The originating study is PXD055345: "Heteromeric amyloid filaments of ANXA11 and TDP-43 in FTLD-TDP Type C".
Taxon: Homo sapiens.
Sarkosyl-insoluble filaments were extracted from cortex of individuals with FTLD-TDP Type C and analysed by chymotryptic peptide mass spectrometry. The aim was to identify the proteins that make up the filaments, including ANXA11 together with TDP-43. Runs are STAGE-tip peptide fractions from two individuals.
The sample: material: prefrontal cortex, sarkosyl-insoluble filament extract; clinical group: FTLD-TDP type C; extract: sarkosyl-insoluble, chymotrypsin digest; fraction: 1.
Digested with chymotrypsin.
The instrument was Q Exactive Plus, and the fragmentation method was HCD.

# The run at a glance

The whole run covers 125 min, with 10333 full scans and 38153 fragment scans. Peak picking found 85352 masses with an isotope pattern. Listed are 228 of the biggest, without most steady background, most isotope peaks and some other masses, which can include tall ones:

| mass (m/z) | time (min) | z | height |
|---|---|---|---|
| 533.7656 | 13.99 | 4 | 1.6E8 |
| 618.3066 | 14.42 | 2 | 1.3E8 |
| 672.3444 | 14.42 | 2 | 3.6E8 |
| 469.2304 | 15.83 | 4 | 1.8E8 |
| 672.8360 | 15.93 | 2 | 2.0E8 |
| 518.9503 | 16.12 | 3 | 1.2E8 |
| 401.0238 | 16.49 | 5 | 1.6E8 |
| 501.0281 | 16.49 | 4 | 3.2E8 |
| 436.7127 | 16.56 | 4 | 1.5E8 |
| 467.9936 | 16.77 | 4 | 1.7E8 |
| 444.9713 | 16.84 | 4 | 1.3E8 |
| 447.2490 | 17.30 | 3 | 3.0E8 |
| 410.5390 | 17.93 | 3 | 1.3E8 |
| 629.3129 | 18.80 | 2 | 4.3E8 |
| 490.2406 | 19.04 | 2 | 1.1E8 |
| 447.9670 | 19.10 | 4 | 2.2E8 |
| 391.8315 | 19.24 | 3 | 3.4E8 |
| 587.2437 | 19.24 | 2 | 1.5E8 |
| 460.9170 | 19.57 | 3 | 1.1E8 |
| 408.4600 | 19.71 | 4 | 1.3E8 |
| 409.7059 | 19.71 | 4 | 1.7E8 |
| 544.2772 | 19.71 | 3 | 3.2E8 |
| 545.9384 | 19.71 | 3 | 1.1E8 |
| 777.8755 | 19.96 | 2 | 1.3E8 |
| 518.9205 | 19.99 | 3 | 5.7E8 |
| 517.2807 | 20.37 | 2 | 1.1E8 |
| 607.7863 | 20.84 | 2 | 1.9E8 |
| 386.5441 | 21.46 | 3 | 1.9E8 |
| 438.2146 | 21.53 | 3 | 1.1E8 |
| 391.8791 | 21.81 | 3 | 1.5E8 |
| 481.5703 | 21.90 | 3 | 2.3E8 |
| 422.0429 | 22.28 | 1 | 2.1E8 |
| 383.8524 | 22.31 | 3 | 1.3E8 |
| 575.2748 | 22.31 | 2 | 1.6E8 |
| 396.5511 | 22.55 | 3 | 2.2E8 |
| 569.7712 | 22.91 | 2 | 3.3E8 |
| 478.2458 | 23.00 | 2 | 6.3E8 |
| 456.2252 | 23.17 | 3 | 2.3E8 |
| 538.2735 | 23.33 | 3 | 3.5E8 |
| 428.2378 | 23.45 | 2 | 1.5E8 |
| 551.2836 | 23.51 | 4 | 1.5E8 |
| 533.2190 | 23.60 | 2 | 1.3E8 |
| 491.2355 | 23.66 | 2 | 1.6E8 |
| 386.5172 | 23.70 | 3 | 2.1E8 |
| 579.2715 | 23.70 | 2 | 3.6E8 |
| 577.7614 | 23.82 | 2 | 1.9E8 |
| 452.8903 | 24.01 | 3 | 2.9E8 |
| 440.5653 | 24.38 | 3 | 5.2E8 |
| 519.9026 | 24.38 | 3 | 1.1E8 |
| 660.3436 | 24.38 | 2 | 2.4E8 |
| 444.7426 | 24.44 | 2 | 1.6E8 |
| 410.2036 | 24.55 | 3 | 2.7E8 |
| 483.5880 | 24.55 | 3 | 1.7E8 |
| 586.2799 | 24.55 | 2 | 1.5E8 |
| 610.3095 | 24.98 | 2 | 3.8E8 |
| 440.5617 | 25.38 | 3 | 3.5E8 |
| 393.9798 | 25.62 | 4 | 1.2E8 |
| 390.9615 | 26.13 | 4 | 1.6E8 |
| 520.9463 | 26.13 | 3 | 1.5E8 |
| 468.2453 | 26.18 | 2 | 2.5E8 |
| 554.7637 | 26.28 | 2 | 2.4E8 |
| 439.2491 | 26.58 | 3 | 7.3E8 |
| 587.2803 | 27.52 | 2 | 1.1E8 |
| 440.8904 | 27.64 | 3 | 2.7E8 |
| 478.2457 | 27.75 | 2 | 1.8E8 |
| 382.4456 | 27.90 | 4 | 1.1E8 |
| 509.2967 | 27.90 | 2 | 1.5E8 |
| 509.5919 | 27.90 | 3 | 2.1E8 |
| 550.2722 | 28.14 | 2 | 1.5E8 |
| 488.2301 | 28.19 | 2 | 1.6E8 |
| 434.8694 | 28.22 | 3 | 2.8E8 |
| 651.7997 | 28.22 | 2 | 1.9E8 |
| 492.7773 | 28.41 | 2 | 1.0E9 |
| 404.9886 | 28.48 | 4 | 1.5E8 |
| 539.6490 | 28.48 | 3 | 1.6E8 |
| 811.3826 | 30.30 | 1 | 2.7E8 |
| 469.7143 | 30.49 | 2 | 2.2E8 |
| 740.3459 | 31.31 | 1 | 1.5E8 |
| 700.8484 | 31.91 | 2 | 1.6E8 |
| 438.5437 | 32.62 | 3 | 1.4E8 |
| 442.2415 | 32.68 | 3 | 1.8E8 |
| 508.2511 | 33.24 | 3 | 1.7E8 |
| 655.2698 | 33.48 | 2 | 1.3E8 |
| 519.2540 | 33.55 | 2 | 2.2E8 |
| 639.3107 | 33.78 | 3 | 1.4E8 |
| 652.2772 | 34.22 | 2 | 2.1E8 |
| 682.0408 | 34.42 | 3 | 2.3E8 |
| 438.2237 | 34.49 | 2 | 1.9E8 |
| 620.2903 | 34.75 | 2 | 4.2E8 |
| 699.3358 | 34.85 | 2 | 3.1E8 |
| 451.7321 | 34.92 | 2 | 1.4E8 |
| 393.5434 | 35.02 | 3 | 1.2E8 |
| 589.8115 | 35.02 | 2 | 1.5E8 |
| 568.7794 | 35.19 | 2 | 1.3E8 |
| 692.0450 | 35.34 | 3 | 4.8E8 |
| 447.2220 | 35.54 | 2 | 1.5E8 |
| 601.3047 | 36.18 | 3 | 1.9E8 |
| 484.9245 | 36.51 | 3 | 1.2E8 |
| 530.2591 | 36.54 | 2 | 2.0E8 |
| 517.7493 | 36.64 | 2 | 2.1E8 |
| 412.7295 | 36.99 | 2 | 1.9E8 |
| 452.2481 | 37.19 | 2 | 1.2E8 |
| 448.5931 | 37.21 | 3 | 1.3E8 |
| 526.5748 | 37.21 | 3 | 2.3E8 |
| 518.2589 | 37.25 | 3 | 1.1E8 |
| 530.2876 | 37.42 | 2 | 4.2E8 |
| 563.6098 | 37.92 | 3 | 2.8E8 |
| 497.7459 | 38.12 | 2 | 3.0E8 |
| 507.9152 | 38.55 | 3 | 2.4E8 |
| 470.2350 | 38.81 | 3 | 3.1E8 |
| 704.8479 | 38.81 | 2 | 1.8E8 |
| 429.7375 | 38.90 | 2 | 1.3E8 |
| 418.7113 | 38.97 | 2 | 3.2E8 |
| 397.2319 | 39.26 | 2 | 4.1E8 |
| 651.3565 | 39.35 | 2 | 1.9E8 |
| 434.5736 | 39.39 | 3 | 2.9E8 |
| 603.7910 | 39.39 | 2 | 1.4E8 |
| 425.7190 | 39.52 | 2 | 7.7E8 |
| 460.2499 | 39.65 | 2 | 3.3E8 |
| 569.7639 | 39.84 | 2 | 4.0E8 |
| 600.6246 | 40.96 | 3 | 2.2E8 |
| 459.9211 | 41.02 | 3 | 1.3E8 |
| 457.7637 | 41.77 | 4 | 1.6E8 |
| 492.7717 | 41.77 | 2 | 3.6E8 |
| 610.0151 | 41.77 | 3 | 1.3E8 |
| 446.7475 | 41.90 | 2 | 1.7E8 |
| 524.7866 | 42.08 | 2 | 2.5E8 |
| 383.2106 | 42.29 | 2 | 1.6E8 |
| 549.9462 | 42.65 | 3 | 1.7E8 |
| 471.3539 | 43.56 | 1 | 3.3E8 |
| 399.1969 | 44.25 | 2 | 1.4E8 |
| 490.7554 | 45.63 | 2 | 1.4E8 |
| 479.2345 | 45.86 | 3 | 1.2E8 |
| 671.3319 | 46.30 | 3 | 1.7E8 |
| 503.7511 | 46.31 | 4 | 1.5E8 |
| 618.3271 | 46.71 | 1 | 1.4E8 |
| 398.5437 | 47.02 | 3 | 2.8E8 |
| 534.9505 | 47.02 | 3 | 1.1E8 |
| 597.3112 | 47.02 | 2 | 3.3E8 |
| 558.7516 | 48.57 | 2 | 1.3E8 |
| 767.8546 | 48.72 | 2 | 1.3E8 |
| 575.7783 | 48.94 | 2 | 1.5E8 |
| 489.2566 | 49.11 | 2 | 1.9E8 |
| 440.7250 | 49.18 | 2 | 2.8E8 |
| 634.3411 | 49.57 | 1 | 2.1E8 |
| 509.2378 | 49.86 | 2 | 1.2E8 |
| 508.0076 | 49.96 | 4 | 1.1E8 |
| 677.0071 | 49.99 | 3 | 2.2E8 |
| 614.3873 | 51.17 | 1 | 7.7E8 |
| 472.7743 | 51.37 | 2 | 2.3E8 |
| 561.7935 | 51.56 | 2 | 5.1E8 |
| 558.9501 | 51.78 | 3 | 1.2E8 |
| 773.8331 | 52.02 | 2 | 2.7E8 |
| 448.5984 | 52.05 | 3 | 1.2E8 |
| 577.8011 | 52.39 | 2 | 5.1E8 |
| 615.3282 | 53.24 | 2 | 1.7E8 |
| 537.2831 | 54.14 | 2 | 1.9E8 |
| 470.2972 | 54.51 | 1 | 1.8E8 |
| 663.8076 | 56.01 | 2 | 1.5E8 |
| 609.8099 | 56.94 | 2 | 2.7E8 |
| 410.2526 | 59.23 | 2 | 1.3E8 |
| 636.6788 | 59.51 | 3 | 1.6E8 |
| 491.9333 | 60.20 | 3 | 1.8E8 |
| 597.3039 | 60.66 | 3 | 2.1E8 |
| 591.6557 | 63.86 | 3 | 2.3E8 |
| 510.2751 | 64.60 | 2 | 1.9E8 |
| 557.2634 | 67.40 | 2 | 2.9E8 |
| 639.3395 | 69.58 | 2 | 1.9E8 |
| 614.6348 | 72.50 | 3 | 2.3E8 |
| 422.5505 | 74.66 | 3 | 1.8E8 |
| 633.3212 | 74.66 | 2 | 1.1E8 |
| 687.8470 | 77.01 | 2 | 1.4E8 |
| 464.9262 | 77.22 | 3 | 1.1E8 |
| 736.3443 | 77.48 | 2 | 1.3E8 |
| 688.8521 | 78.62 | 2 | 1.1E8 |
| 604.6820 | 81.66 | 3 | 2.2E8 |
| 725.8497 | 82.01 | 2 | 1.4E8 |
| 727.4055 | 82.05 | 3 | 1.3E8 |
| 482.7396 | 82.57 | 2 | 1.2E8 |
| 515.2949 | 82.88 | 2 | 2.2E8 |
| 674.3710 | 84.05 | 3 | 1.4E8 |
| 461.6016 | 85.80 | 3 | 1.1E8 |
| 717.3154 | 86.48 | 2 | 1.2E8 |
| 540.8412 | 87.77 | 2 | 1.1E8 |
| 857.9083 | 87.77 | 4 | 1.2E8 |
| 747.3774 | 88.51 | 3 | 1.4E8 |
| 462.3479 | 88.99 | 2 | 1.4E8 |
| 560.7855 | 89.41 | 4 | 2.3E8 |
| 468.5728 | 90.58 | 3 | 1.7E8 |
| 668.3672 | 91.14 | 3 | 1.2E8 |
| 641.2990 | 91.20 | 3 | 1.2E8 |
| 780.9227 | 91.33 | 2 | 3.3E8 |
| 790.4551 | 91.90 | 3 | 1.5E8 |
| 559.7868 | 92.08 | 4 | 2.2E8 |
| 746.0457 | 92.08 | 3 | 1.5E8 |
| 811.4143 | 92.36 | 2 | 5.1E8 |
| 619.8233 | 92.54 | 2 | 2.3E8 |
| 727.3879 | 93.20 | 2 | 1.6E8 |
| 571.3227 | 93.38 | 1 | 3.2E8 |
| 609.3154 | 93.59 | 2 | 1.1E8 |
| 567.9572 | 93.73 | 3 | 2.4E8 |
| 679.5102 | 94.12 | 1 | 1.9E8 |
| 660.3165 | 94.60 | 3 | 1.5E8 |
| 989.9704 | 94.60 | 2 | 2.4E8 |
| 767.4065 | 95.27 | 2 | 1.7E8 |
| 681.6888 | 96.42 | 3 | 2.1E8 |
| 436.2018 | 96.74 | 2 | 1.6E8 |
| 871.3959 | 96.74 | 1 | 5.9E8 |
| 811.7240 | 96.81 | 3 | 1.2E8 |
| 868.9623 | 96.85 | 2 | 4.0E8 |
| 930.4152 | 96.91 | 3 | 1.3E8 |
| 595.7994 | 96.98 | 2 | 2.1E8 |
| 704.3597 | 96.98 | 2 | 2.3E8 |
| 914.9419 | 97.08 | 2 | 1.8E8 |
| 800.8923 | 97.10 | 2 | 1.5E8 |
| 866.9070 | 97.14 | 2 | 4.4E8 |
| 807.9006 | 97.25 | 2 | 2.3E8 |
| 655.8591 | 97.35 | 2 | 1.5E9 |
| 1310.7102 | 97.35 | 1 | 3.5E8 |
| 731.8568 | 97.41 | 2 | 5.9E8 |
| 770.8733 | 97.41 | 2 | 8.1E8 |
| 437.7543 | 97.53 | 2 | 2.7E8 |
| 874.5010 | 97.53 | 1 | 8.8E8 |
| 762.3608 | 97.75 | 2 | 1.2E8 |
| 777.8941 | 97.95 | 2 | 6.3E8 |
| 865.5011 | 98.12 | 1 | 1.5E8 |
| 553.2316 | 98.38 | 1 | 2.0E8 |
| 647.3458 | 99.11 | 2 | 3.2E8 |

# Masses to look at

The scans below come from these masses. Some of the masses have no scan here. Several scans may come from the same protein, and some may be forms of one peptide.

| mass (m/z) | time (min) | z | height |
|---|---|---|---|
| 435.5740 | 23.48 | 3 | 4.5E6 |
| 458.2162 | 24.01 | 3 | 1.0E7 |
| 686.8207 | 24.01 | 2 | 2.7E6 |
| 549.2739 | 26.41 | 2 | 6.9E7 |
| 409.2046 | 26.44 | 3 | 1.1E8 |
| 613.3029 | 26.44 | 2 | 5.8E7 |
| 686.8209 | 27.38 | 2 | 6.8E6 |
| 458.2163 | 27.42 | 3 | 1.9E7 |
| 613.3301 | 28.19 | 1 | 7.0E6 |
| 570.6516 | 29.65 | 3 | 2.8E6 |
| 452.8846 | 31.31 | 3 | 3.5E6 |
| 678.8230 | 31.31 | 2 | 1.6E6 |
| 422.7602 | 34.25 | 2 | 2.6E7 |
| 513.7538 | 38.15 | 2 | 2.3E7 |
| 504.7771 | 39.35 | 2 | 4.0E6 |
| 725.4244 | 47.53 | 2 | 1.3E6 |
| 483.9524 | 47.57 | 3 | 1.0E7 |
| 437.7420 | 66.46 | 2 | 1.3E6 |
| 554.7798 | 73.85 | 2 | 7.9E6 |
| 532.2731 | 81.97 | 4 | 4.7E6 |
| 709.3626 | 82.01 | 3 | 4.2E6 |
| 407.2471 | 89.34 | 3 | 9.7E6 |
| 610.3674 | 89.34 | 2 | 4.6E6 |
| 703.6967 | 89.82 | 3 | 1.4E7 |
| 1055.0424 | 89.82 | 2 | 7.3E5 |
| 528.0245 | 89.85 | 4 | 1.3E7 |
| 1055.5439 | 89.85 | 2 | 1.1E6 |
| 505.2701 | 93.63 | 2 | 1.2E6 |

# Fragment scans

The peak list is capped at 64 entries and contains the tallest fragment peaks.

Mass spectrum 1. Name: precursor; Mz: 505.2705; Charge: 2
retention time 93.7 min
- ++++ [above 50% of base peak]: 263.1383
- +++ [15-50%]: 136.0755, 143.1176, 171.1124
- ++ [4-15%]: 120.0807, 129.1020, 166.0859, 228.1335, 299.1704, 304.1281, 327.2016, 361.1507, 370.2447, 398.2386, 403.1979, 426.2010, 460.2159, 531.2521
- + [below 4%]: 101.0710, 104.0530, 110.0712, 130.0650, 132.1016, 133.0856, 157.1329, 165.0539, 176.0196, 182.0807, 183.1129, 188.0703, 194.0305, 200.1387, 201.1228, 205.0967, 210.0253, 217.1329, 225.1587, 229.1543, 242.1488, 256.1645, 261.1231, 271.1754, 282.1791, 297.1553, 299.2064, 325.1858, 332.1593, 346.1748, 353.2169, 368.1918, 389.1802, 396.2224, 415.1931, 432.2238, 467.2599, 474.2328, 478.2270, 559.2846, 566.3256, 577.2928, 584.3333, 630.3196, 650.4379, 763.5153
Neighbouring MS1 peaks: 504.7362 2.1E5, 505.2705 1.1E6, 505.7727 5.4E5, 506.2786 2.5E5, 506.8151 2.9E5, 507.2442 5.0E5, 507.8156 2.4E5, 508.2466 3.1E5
Peak assignments: immonium F (120.0807), immonium Y (136.0755), a2 (143.1176), y1 (166.0859), b2 (171.1124), internal VAG (228.1335), b3 (242.1488), internal GVV (256.1645), internal YP (261.1231), y2 (263.1383), a4 (271.1754), b4 (299.1704), internal VAGV (327.2016), a5 (370.2447), b5 (398.2386), y3 (426.2010), b7-H2O (566.3256), b7 (584.3333)
ID: AVAGVVSYPF
How sure: very strong, 99%

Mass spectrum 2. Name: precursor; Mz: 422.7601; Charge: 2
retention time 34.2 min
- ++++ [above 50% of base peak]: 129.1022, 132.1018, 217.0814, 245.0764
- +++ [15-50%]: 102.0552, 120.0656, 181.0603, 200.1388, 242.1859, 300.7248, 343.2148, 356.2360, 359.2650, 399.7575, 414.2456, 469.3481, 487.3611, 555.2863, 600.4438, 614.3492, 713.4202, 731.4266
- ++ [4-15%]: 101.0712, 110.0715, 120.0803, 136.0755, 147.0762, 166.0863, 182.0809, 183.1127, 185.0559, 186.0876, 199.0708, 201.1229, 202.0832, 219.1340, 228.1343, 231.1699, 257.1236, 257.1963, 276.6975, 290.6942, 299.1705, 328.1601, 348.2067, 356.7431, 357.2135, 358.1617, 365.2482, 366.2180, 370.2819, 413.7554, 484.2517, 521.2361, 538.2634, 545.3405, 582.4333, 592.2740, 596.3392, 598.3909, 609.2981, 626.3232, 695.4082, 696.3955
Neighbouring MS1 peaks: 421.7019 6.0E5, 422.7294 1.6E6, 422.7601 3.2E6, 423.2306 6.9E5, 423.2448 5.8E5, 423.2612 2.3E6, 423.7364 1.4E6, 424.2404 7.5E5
Peak assignments: immonium E (102.0552), y1 (132.1018), a2 (217.0814), y2 (231.1699), internal LK (242.1859), b2 (245.0764), internal KK (257.1963), y5^2 (300.7248), b6-H2O^2 (348.2067), b6^2 (357.2135), b3 (358.1617), y3 (359.2650), y6^2 (365.2482), internal LKK (370.2819), p-H2O^2 (413.7554), p-NH3^2 (414.2456), y4-H2O (469.3481), y4 (487.3611), b5-H2O (596.3392), y5 (600.4438), b5 (614.3492), b6-H2O (695.4082), b6-NH3 (696.3955), b6 (713.4202)
ID: DELKKVI
How sure: very strong, 98%

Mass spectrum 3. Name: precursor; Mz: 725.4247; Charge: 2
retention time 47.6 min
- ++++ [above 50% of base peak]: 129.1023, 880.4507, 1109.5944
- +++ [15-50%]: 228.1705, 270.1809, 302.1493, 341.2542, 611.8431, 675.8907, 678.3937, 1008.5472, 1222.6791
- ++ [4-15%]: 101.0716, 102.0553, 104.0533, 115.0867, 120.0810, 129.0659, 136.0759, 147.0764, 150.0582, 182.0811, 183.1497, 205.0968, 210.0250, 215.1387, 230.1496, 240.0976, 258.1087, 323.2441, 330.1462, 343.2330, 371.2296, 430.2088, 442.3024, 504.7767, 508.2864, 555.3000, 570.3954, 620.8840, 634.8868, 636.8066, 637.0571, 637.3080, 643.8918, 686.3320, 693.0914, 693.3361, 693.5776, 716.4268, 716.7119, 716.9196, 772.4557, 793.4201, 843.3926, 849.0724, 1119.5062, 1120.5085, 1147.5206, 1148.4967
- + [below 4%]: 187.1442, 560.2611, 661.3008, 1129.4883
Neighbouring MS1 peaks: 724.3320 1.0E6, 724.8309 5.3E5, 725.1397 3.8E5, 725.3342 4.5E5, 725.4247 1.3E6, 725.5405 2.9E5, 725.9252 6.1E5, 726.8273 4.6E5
Peak assignments: immonium Y (136.0759), y1 (182.0811), internal IT-CO (187.1442), internal IT (215.1387), b2 (228.1705), internal TK (230.1496), b3-H2O (323.2441), b3 (341.2542), internal KIT (343.2330), b4 (442.3024), y9^2 (504.7767), y4 (508.2864), y10^2 (555.3000), b5 (570.3954), y11^2 (611.8431), b12^2 (634.8868), y12^2 (675.8907), y6 (678.3937), b7 (772.4557), y7 (793.4201), y8 (880.4507), y9 (1008.5472), y10 (1109.5944), y11 (1222.6791)
ID: VKITKSDGIRGLY
How sure: very strong, 99%

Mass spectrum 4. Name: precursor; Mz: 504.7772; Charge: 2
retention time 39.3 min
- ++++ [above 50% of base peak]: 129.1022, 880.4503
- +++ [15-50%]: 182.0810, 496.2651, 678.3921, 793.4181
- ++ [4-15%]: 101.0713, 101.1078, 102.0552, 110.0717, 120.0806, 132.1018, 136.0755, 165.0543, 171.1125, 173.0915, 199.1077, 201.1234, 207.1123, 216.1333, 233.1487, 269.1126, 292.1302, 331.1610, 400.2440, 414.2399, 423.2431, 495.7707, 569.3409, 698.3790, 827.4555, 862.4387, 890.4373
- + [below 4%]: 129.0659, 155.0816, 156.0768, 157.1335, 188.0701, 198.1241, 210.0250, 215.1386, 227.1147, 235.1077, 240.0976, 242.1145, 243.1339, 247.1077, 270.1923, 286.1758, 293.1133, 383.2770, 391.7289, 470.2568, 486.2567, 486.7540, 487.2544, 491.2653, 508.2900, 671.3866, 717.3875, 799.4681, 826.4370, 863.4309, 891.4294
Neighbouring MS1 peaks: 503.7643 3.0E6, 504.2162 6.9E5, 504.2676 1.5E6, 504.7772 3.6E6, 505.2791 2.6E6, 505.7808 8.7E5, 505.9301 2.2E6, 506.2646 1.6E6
Peak assignments: a1 (101.1078), immonium Y (136.0755), internal GI (171.1125), y1 (182.0810), b2-H2O (198.1241), b2-NH3 (199.1077), b2 (216.1333), internal IR (270.1923), b3 (331.1610), b8^2 (414.2399), y4-NH3 (491.2653), p-H2O^2 (495.7707), p-NH3^2 (496.2651), y4 (508.2900), y6 (678.3921), y7 (793.4181), y8-H2O (862.4387), y8-NH3 (863.4309), y8 (880.4503)
ID: KSDGIRGLY
How sure: weak, 50%
Alternatives: KSDGLRGLY, weak, 50%

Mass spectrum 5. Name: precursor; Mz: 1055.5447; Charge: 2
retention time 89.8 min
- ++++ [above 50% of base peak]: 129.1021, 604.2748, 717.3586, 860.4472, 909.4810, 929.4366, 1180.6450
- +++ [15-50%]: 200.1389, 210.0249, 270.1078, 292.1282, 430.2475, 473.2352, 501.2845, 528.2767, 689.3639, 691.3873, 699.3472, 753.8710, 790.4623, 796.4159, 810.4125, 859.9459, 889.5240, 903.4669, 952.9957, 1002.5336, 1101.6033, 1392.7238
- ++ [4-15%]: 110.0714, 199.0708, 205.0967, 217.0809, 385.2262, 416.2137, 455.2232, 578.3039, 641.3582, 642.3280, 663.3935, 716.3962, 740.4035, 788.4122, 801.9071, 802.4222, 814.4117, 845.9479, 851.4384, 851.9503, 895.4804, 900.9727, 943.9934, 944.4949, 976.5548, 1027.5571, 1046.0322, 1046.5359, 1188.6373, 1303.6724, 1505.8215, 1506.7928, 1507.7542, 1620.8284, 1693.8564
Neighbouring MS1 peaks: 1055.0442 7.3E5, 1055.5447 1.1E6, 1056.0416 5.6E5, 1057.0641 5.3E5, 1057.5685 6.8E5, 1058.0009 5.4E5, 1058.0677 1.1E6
Peak assignments: immonium H (110.0714), b2-H2O (199.0708), internal AK (200.1389), y1 (205.0967), b2 (217.0809), b3-H2O (270.1078), y2 (292.1282), b4 (416.2137), internal KGML (430.2475), b5-H2O (455.2232), b5 (473.2352), internal PKNTH (578.3039), b6 (604.2748), a7 (689.3639), internal PKNTHI (691.3873), b7-H2O (699.3472), b7 (717.3586), y6 (740.4035), b14^2 (753.8710), b15-NH3^2 (801.9071), b15^2 (810.4125), b8 (814.4117), b16-NH3^2 (851.4384), b16^2 (859.9459), b16^2 13C (860.4472), b17-NH3^2 (900.9727), b17^2 (909.4810), b9 (929.4366), b18-H2O^2 (943.9934), b18-H2O^2 13C (944.4949), b18^2 (952.9957), p-H2O^2 (1046.0322), p-NH3^2 (1046.5359), y10 (1180.6450), y12 (1392.7238), y13 (1505.8215), y15 (1693.8564)
ID: DTAKGMLPDPKNTHIVVSW at M+1
How sure: very strong, 99%

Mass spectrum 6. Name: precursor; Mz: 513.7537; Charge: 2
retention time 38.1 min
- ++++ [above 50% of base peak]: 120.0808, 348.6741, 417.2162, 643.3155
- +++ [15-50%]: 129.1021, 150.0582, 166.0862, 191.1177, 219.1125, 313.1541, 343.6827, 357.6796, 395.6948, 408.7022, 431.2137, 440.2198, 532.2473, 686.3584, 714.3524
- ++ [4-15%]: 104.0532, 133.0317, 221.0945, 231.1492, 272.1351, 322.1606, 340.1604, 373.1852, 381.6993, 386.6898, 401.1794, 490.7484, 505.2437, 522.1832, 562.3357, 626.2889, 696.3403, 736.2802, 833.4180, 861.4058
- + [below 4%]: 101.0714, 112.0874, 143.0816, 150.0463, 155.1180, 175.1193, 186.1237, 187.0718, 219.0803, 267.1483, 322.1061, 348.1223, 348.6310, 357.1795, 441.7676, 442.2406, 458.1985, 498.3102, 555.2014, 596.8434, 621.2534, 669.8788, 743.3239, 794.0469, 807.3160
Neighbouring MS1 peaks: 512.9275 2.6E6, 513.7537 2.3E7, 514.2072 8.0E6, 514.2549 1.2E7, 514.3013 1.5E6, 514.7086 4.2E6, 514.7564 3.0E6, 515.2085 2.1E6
Peak assignments: immonium R-NH3 (112.0874), immonium F (120.0808), y1 (166.0862), internal GK (186.1237), internal EG (187.0718), internal AF-CO (191.1177), internal AF (219.1125), b2 (272.1351), y2 (313.1541), b6^2 (322.1606), b7-H2O^2 (348.6741), b7^2 (357.6796), a3 (373.1852), b3 (401.1794), b8^2 (431.2137), b4 (458.1985), p-NH3^2 (505.2437), b6-NH3 (626.2889), b6 (643.3155), a7 (686.3584), b7-H2O (696.3403), b7 (714.3524)
ID: RDEGGKAFF
How sure: very strong, 99%

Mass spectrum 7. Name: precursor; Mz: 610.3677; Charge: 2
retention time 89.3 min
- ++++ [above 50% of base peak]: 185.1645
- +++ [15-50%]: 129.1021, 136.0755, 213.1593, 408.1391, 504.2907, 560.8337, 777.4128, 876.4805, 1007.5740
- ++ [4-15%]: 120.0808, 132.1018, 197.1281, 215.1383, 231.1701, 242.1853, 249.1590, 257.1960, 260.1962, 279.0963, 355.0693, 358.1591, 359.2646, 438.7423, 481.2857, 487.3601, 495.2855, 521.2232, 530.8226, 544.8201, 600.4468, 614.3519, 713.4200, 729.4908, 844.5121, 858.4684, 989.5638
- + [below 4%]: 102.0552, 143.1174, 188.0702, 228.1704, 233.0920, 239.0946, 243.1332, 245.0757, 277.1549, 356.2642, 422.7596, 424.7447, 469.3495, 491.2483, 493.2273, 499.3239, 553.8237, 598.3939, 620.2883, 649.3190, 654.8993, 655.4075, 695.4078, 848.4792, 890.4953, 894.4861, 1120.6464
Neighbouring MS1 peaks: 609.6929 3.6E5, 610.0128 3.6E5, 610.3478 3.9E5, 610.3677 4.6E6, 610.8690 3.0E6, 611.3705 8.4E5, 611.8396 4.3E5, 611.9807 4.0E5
Relative to scan 2, this peptide measures about 375.22 Da heavier. Recurring here: scan 2's y1, y2, y3, y4 and y5. Shifted by that mass, divided by the ion's charge: that scan's b2 to 620.2883 (b5 here), b5 to 989.5638 (b8 here), b6^2 to 544.8201 (b9^2 here).
Peak assignments: immonium E (102.0552), y1 (132.1018), immonium Y (136.0755), a2 (185.1645), b2 (213.1593), internal EL-CO (215.1383), internal KV (228.1704), y2 (231.1701), internal LK (242.1853), internal EL (243.1332), internal DE (245.0757), internal LY-CO (249.1590), internal KK (257.1960), internal LY (277.1549), internal YD (279.0963), internal KKV (356.2642), internal DEL (358.1591), y3 (359.2646), internal YDE (408.1391), y7^2 (422.7596), y4-H2O (469.3495), y4 (487.3601), b4 (491.2483), b8^2 (495.2855), internal ELKK (499.3239), y8^2 (504.2907), internal LYDE (521.2232), b9^2 (544.8201), y9^2 (560.8337), y5 (600.4468), b5 (620.2883), y6 (729.4908), y7 (844.5121), b8 (989.5638), y8 (1007.5740)
ID: VLYDELKKVI
How sure: very strong, 99%

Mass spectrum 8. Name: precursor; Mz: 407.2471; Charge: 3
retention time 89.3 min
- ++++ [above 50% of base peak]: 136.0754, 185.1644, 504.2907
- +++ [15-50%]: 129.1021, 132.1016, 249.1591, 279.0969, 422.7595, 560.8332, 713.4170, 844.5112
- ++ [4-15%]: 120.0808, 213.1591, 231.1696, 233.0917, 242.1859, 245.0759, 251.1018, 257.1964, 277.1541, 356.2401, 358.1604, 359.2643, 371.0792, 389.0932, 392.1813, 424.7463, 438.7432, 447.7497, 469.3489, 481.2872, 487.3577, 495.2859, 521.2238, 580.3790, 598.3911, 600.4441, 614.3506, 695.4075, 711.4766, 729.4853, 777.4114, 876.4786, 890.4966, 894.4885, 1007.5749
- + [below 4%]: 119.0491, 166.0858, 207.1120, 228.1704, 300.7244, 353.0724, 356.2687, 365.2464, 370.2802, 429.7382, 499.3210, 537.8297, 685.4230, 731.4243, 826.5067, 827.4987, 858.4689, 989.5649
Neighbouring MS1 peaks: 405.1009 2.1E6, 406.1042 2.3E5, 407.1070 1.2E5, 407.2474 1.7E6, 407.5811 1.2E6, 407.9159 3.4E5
The same neutral mass as scan 7, in a different charge state and at about the same time. Shared peaks include scan 7's y4, y5, y6, y7, y7^2, y8, y8^2 and y9^2.
Peak assignments: y1 (132.1016), immonium Y (136.0754), a2 (185.1644), b2 (213.1591), internal KV (228.1704), y2 (231.1696), internal LK (242.1859), internal DE (245.0759), internal LY-CO (249.1591), internal YD-CO (251.1018), internal KK (257.1964), internal LY (277.1541), internal YD (279.0969), y5^2 (300.7244), y6-H2O^2 (356.2401), internal DEL (358.1604), y3 (359.2643), y6^2 (365.2464), internal LKK (370.2802), internal LYD (392.1813), y7^2 (422.7595), y4-H2O (469.3489), y4 (487.3577), b8^2 (495.2859), internal ELKK (499.3210), y8^2 (504.2907), internal LYDE (521.2238), y9^2 (560.8332), y5 (600.4441), y6-H2O (711.4766), y6 (729.4853), y7-H2O (826.5067), y7 (844.5112), b8 (989.5649), y8 (1007.5749)
ID: VLYDELKKVI
How sure: very strong, 99%

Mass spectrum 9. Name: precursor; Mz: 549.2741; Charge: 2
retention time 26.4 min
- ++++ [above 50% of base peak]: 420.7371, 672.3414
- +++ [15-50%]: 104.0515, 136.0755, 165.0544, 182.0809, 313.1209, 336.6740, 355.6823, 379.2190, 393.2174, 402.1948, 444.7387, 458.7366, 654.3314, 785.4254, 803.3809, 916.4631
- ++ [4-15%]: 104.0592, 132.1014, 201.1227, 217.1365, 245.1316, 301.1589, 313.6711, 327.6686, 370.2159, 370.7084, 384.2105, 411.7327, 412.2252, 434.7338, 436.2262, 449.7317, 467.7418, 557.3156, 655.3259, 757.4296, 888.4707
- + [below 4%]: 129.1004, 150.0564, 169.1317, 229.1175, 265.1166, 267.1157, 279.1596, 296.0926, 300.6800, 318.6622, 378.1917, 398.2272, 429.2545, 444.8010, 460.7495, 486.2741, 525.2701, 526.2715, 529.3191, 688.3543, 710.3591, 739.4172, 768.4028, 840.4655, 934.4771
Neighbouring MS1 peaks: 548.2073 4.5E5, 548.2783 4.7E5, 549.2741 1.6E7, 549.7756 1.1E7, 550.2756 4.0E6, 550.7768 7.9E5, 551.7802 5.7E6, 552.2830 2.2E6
Peak assignments: immonium M (104.0515), immonium Y (136.0755), y1 (182.0809), internal DI-CO (201.1227), internal IM-CO (217.1365), internal DI (229.1175), internal IM (245.1316), b6^2 (279.1596), b3 (301.1589), y2 (313.1209), b7-H2O^2 (327.6686), b7^2 (336.6740), b8-H2O^2 (384.2105), b8^2 (393.2174), b4-NH3 (412.2252), b4 (429.2545), b9-H2O^2 (449.7317), b9^2 (458.7366), b5 (486.2741), a6 (529.3191), b6 (557.3156), b7-H2O (654.3314), b7 (672.3414), a8 (757.4296), b8-NH3 (768.4028), b8 (785.4254), a9 (888.4707), b9 (916.4631)
ID: SGRKGADIMY
How sure: very strong, 99%

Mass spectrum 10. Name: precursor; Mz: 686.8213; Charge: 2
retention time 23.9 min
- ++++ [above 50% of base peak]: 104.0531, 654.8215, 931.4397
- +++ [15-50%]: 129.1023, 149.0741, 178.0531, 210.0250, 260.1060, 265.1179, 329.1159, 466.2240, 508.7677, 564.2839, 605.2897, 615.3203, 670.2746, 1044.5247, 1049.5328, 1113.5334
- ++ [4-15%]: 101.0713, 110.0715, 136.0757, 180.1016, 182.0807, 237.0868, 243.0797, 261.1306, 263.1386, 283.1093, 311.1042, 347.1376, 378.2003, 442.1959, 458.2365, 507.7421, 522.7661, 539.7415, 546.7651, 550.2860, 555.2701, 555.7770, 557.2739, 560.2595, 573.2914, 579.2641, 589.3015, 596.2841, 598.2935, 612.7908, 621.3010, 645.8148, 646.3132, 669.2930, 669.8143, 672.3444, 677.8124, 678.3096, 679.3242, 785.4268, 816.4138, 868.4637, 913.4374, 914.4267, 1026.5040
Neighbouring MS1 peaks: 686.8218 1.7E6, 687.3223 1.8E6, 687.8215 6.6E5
Peak assignments: immonium Q (101.0713), immonium M (104.0531), immonium Y (136.0757), y1 (182.0807), b2-NH3 (243.0797), b2 (260.1060), y2-CH4SO (265.1179), y2-H2O (311.1042), y2 (329.1159), b3 (347.1376), y3-CH4SO (378.2003), y3 (442.1959), b9^2 (466.2240), b10^2 (522.7661), y10^2 (557.2739), b5 (560.2595), y11-CH4SO^2 (589.3015), b11^2 (596.2841), y11-NH3^2 (612.7908), y11^2 (621.3010), p-CH4SO^2 (654.8215), p-H2O^2 (677.8124), p-NH3^2 (678.3096), b8 (816.4138), b9-H2O (913.4374), b9 (931.4397), y9 (1026.5040), b10 (1044.5247), y10-CH4SO (1049.5328), y10 (1113.5334)
ID: MQSGRKGADIM[+15.9949]Y
How sure: very strong, 99%

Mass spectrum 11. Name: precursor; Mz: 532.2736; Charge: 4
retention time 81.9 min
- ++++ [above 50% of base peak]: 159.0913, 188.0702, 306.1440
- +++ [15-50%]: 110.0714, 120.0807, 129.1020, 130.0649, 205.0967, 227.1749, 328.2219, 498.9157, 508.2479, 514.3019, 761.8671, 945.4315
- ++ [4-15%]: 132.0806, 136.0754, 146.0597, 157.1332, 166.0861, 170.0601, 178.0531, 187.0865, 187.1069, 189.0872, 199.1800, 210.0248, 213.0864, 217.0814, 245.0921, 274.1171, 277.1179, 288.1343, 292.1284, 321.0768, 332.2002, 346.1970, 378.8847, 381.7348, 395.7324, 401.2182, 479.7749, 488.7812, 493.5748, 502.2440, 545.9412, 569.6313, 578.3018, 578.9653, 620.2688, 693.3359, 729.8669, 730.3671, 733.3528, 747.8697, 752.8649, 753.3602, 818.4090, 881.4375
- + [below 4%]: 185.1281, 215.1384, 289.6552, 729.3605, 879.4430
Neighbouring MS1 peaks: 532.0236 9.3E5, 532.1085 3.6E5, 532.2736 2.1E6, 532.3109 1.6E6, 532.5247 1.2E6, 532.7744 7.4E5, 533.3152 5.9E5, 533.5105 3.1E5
Peak assignments: immonium H (110.0714), immonium W (159.0913), y1-H2O (187.0865), a2 (189.0872), y1 (205.0967), b2 (217.0814), y2-H2O (274.1171), y2 (292.1284), b14^3 (508.2479), b15^3 (545.9412), internal PKNTH (578.3018), b16^3 (578.9653), b6 (620.2688), b13^2 (693.3359), b7 (733.3528), b14-H2O^2 (752.8649), b14-NH3^2 (753.3602), b14^2 (761.8671), b15^2 (818.4090), b9-CH4SO (881.4375), b9 (945.4315)
ID: DTAKGM[+15.9949]LPDPKNTHIVVSW at M+1
How sure: very strong, 99%

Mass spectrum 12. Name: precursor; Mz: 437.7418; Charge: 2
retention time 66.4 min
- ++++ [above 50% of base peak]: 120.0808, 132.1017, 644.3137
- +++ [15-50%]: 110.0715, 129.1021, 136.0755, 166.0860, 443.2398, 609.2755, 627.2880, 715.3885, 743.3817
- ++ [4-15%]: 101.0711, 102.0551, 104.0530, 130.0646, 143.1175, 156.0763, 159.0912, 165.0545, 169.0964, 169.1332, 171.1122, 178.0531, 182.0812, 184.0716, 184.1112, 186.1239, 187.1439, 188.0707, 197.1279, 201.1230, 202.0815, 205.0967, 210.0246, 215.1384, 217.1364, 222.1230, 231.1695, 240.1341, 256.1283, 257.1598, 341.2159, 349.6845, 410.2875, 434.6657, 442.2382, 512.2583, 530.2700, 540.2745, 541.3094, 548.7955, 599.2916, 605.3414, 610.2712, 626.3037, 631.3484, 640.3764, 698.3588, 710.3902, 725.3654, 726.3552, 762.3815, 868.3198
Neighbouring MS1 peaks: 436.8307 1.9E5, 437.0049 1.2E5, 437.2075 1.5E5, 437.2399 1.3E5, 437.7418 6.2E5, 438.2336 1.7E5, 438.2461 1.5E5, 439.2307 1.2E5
Peak assignments: y1 (132.1017), immonium W (159.0912), b2-NH3 (169.0964), internal SN-H2O (184.0716), b2 (186.1239), internal SN (202.0815), b4^2 (222.1230), y2 (231.1695), b3-NH3 (240.1341), b3 (257.1598), b4 (443.2398), b5-H2O (512.2583), b5 (530.2700), b6-H2O (626.3037), b6-NH3 (627.2880), b6 (644.3137), a7 (715.3885), b7-H2O (725.3654), b7-NH3 (726.3552), b7 (743.3817)
ID: KGAWSNVL
How sure: very strong, 99%

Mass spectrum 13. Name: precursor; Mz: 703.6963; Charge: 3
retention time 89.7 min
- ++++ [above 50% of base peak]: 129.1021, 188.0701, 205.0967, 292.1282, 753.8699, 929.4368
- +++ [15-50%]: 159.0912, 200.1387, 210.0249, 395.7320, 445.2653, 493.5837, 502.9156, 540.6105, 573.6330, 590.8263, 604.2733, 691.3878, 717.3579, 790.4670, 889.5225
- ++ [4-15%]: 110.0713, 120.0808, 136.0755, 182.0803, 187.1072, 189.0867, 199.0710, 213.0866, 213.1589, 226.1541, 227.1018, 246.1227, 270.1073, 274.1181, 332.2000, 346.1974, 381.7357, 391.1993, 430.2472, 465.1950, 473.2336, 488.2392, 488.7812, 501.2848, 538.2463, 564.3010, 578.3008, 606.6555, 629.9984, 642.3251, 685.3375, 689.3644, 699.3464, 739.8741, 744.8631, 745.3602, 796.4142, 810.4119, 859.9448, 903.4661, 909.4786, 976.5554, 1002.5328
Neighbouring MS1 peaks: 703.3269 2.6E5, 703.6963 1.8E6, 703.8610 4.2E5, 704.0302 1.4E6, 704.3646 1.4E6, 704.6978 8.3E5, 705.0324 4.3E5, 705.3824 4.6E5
Peak assignments: immonium H (110.0713), immonium W (159.0912), internal VS (187.1072), a2 (189.0867), b2-H2O (199.0710), internal AK (200.1387), y1 (205.0967), internal PD (213.0866), internal IV (213.1589), internal PK (226.1541), b3-H2O (270.1073), y2-H2O (274.1181), y2 (292.1282), y3 (391.1993), internal KGML (430.2472), b5 (473.2336), internal PKNTH (578.3008), y10^2 (590.8263), b6 (604.2733), b13^2 (685.3375), a7 (689.3644), internal PKNTHI (691.3878), b7-H2O (699.3464), b7 (717.3579), b14-H2O^2 (744.8631), b14-NH3^2 (745.3602), b14^2 (753.8699), b15^2 (810.4119), b16^2 (859.9448), b17^2 (909.4786), b9 (929.4368)
ID: DTAKGMLPDPKNTHIVVSW
How sure: very strong, 99%

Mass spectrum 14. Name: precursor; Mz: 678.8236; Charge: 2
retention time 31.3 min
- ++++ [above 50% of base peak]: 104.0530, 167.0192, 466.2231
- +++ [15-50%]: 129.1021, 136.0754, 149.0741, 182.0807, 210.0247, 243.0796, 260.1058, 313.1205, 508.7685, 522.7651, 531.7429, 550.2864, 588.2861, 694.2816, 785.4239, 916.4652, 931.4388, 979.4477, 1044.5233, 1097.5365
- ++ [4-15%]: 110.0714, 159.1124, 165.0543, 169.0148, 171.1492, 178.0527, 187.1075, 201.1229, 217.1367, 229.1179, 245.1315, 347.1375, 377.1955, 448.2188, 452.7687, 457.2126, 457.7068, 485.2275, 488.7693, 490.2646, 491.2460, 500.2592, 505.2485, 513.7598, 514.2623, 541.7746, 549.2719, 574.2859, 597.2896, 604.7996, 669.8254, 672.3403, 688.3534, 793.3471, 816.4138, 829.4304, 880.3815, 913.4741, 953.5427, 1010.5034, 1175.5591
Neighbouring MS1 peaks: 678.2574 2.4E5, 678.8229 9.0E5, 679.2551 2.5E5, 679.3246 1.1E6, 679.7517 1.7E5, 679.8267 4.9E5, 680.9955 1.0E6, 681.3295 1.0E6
Against scan 10, this peptide measures about 16.00 Da lighter. Shared peaks include that scan's b2, b3, b8, b9, b9^2, b10, b10^2 and y1. Shifted by that mass, divided by the ion's charge: that scan's b11^2 to 588.2861, y2 to 313.1205, y9 to 1010.5034, y10 to 1097.5365, y10^2 to 549.2719.
Peak assignments: immonium M (104.0530), immonium Y (136.0754), y1 (182.0807), internal DI-CO (201.1229), internal IM-CO (217.1367), internal DI (229.1179), b2-NH3 (243.0796), internal IM (245.1315), b2 (260.1058), y2 (313.1205), b3 (347.1375), b9-NH3^2 (457.7068), b9^2 (466.2231), b10-H2O^2 (513.7598), b10-H2O^2 13C (514.2623), b10^2 (522.7651), y10^2 (549.2719), b11^2 (588.2861), b6 (688.3534), b8 (816.4138), b9 (931.4388), y9 (1010.5034), b10 (1044.5233), y10 (1097.5365), b11 (1175.5591)
ID: MQSGRKGADIMY
How sure: very strong, 99%

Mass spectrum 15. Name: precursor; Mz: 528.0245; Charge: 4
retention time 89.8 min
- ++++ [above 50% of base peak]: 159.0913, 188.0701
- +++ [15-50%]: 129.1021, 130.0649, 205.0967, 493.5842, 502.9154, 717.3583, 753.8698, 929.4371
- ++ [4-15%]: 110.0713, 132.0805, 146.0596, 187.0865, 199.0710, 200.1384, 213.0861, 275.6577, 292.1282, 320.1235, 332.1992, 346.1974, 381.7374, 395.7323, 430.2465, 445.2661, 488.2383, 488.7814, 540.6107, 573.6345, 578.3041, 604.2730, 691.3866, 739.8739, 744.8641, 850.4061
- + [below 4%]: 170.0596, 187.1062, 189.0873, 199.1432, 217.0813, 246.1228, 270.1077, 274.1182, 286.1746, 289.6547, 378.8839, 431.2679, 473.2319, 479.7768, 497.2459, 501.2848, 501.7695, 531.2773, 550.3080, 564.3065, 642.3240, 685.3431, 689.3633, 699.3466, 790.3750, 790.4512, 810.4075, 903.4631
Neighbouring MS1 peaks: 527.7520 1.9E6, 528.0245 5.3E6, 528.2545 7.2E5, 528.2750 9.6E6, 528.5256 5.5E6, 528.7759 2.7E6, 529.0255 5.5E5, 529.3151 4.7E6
Same neutral mass as scan 13, in a different charge state and at about the same time. Shared peaks include that scan's b6, b7, b9, b13^2, b14^2, b15^2, y1 and y2.
Peak assignments: immonium H (110.0713), immonium W (159.0913), y1-H2O (187.0865), internal VS (187.1062), a2 (189.0873), b2-H2O (199.0710), internal VV (199.1432), internal AK (200.1384), y1 (205.0967), internal PD (213.0861), b2 (217.0813), b3-H2O (270.1077), y2-H2O (274.1182), internal VVS (286.1746), y2 (292.1282), internal KGML (430.2465), b5 (473.2319), b14^3 (502.9154), b15^3 (540.6107), b16^3 (573.6345), internal PKNTH (578.3041), b6 (604.2730), b13^2 (685.3431), a7 (689.3633), internal PKNTHI (691.3866), b7-H2O (699.3466), b7 (717.3583), b14-H2O^2 (744.8641), b14^2 (753.8698), b15^2 (810.4075), b9 (929.4371)
ID: DTAKGMLPDPKNTHIVVSW
How sure: very strong, 99%

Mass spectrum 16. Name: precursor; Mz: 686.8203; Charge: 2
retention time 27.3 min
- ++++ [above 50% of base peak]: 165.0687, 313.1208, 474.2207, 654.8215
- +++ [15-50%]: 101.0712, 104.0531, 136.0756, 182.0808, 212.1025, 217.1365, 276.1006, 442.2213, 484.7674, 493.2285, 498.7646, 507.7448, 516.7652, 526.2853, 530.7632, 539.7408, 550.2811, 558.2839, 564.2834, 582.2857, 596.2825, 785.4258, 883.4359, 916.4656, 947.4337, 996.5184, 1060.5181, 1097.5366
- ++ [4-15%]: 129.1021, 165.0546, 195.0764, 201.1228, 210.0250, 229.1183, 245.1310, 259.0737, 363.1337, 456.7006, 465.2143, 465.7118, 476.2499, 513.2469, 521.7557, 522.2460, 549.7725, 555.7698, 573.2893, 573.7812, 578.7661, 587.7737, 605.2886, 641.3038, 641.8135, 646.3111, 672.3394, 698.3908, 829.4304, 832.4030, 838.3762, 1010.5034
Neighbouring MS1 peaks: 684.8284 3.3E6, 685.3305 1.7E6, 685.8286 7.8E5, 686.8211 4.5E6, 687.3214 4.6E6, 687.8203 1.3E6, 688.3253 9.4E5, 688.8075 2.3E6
Compared with scan 14, this peptide measures about 15.99 Da heavier. Shared peaks include scan 14's y1, y2, y9 and y10. Moved by the same mass, divided by the ion's charge: scan 14's b2 to 276.1006, b3 to 363.1337, b8 to 832.4030, b9 to 947.4337, b9^2 to 474.2207.
Peak assignments: immonium Q (101.0712), immonium M (104.0531), immonium Y (136.0756), y1 (182.0808), b2-CH4SO (212.1025), b2-NH3 (259.0737), b2 (276.1006), y2 (313.1208), b3 (363.1337), b9-H2O^2 (465.2143), b9-NH3^2 (465.7118), b9^2 (474.2207), b10-H2O^2 (521.7557), b10-NH3^2 (522.2460), b10^2 (530.7632), b11-NH3^2 (587.7737), b11^2 (596.2825), p-CH4SO^2 (654.8215), b8 (832.4030), b9-CH4SO (883.4359), b9 (947.4337), b10-CH4SO (996.5184), y9 (1010.5034), b10 (1060.5181), y10 (1097.5366)
ID: M[+15.9949]QSGRKGADIMY
How sure: very strong, 99%

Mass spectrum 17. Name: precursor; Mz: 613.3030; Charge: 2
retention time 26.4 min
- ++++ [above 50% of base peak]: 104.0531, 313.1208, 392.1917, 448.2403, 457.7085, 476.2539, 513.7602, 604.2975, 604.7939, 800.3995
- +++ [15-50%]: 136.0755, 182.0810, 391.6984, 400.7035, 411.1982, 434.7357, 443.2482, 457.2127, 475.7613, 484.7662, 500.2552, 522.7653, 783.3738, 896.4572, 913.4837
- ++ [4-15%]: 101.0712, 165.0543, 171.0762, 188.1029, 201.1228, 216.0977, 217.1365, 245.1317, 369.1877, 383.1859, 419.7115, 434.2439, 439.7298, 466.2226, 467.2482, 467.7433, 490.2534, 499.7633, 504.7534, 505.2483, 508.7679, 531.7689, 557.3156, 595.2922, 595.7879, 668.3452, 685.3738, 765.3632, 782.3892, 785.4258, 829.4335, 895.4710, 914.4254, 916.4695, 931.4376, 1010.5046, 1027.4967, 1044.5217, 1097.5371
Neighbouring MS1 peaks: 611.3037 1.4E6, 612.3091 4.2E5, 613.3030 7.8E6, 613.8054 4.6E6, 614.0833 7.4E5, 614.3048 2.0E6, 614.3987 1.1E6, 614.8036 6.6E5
Against scan 9, the neutral mass is about 128.06 Da heavier. The two peak together, so the shorter may have broken off the longer in the ion source. Recurring here: that scan's y1 and y2. Moved by the same mass, divided by the ion's charge: scan 9's b4 to 557.3156 (b5 here), b6 to 685.3738 (b7 here), b7 to 800.3995 (b8 here), b7^2 to 400.7035 (b8^2 here), b8 to 913.4837 (b9 here).
Peak assignments: a1 (101.0712), immonium M (104.0531), immonium Y (136.0755), y1 (182.0810), a2 (188.1029), b2 (216.0977), internal IM-CO (217.1365), internal IM (245.1317), y2 (313.1208), b8-H2O^2 (391.6984), b8-NH3^2 (392.1917), b8^2 (400.7035), b9-H2O^2 (448.2403), b10-H2O^2 (513.7602), b10^2 (522.7653), b5 (557.3156), p-H2O^2 (604.2975), p-NH3^2 (604.7939), b7-NH3 (668.3452), b7 (685.3738), b8-H2O (782.3892), b8-NH3 (783.3738), b8 (800.3995), b9-H2O (895.4710), b9-NH3 (896.4572), b9 (913.4837), y9 (1010.5046), b10-NH3 (1027.4967), b10 (1044.5217), y10 (1097.5371)
ID: QSGRKGADIMY
How sure: very strong, 99%

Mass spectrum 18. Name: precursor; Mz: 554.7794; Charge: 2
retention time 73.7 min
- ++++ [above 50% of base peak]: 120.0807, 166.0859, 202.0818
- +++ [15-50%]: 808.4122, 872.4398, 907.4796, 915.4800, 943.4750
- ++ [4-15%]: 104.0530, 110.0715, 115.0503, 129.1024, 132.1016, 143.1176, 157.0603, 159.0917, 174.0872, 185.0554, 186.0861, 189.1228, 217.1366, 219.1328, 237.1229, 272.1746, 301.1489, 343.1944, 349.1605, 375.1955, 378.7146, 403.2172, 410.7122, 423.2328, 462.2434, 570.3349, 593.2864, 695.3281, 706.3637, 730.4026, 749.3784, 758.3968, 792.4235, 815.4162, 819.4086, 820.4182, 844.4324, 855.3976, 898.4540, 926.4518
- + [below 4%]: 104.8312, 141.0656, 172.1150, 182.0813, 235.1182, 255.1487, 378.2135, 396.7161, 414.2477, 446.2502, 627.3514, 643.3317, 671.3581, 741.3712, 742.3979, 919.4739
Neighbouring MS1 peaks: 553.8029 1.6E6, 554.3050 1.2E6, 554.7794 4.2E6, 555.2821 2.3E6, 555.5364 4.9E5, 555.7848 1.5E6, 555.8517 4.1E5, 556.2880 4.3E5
Peak assignments: immonium M (104.0530), internal GG (115.0503), immonium F (120.0807), y1 (166.0859), a2 (174.0872), b2-NH3 (185.0554), internal GGA (186.0861), b2 (202.0818), y2 (237.1229), b3 (301.1489), b5 (570.3349), b6 (627.3514), y7 (695.3281), a7 (730.4026), b7-NH3 (741.3712), b7 (758.3968), y8 (808.4122), b8 (815.4162), b9 (872.4398), y9 (907.4796), a10 (915.4800), b10-NH3 (926.4518), b10 (943.4750)
ID: SNVLRGMGGAF
How sure: very strong, 99%

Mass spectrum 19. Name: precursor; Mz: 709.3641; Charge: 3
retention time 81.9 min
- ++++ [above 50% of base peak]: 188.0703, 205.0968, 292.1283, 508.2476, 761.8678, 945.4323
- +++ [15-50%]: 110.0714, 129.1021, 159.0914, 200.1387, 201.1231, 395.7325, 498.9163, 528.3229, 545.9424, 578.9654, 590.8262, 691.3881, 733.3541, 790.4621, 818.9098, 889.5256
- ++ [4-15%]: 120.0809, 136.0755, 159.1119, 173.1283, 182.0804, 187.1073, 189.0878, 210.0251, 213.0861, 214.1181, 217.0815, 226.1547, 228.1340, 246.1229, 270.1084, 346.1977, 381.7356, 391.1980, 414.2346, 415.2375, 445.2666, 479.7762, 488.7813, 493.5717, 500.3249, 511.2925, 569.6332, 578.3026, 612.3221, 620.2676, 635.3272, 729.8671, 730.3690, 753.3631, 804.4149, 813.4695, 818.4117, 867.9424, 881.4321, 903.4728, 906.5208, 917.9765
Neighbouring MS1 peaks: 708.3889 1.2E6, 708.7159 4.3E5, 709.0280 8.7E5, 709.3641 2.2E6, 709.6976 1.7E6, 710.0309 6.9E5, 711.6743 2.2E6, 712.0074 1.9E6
Peak assignments: immonium H (110.0714), immonium W (159.0914), a2 (189.0878), y1 (205.0968), b2 (217.0815), b3-H2O (270.1084), y2 (292.1283), y3 (391.1980), internal PKNTH (578.3026), y10^2 (590.8262), b6 (620.2676), internal PKNTHI (691.3881), b7 (733.3541), b14^2 (761.8678), b15^2 (818.4117), b15^2 13C (818.9098), b16^2 (867.9424), b9-CH4SO (881.4321), b9 (945.4323)
ID: DTAKGM[+15.9949]LPDPKNTHIVVSW at M+1
How sure: very strong, 99%

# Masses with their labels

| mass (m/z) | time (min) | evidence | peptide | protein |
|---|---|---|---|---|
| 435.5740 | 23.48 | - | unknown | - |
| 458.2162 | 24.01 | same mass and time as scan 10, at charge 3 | MQSGRKGADIM[+15.9949]Y | SLC25A6 (or a close relative) |
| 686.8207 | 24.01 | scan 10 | MQSGRKGADIM[+15.9949]Y | SLC25A6 (or a close relative) |
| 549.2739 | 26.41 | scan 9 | SGRKGADIMY | SLC25A6 (or a close relative) |
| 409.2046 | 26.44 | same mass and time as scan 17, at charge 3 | QSGRKGADIMY | SLC25A6 (or a close relative) |
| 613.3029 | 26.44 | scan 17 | QSGRKGADIMY | SLC25A6 (or a close relative) |
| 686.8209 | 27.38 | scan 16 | M[+15.9949]QSGRKGADIMY | SLC25A6 (or a close relative) |
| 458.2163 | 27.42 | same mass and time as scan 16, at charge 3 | M[+15.9949]QSGRKGADIMY | SLC25A6 (or a close relative) |
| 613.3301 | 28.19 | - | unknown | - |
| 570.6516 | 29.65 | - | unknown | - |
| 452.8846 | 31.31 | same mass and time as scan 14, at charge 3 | MQSGRKGADIMY | SLC25A6 (or a close relative) |
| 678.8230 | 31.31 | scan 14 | MQSGRKGADIMY | SLC25A6 (or a close relative) |
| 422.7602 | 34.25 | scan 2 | DELKKVI | SLC25A6 (or a close relative) |
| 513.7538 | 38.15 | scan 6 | RDEGGKAFF | SLC25A6 (or a close relative) |
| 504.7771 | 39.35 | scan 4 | KSDGIRGLY (I or L uncertain) | SLC25A6 (or a close relative) |
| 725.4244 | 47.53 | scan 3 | VKITKSDGIRGLY | SLC25A6 |
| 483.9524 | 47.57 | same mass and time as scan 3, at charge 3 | VKITKSDGIRGLY | SLC25A6 |
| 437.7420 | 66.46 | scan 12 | KGAWSNVL | SLC25A6 (or a close relative) |
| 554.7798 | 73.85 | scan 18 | SNVLRGMGGAF | SLC25A6 (or a close relative) |
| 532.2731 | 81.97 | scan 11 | DTAKGM[+15.9949]LPDPKNTHIVVSW at M+1 | SLC25A6 |
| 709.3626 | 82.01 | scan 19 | DTAKGM[+15.9949]LPDPKNTHIVVSW at M+1 | SLC25A6 |
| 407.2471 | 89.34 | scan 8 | VLYDELKKVI | SLC25A6 |
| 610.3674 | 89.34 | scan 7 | VLYDELKKVI | SLC25A6 |
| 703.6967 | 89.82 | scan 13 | DTAKGMLPDPKNTHIVVSW | SLC25A6 |
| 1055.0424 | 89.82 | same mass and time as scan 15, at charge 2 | DTAKGMLPDPKNTHIVVSW | SLC25A6 |
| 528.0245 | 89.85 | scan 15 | DTAKGMLPDPKNTHIVVSW | SLC25A6 |
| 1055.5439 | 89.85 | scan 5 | DTAKGMLPDPKNTHIVVSW at M+1 | SLC25A6 |
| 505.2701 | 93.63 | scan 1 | AVAGVVSYPF | SLC25A6 |

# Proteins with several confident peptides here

- Scans 1, 2, 3, 4, 5, 6, 7, 8, 9, 10, 11, 12, 13, 14, 15, 16, 17, 18 and 19: 12 peptides of ADP/ATP translocase 3 (SLC25A6, P12236). These scans cover residues 162-174, 196-214, 222-231, 240-251, 263-286 and 289-298 of its 298 residues. 8 of the peptides could also come from a close relative.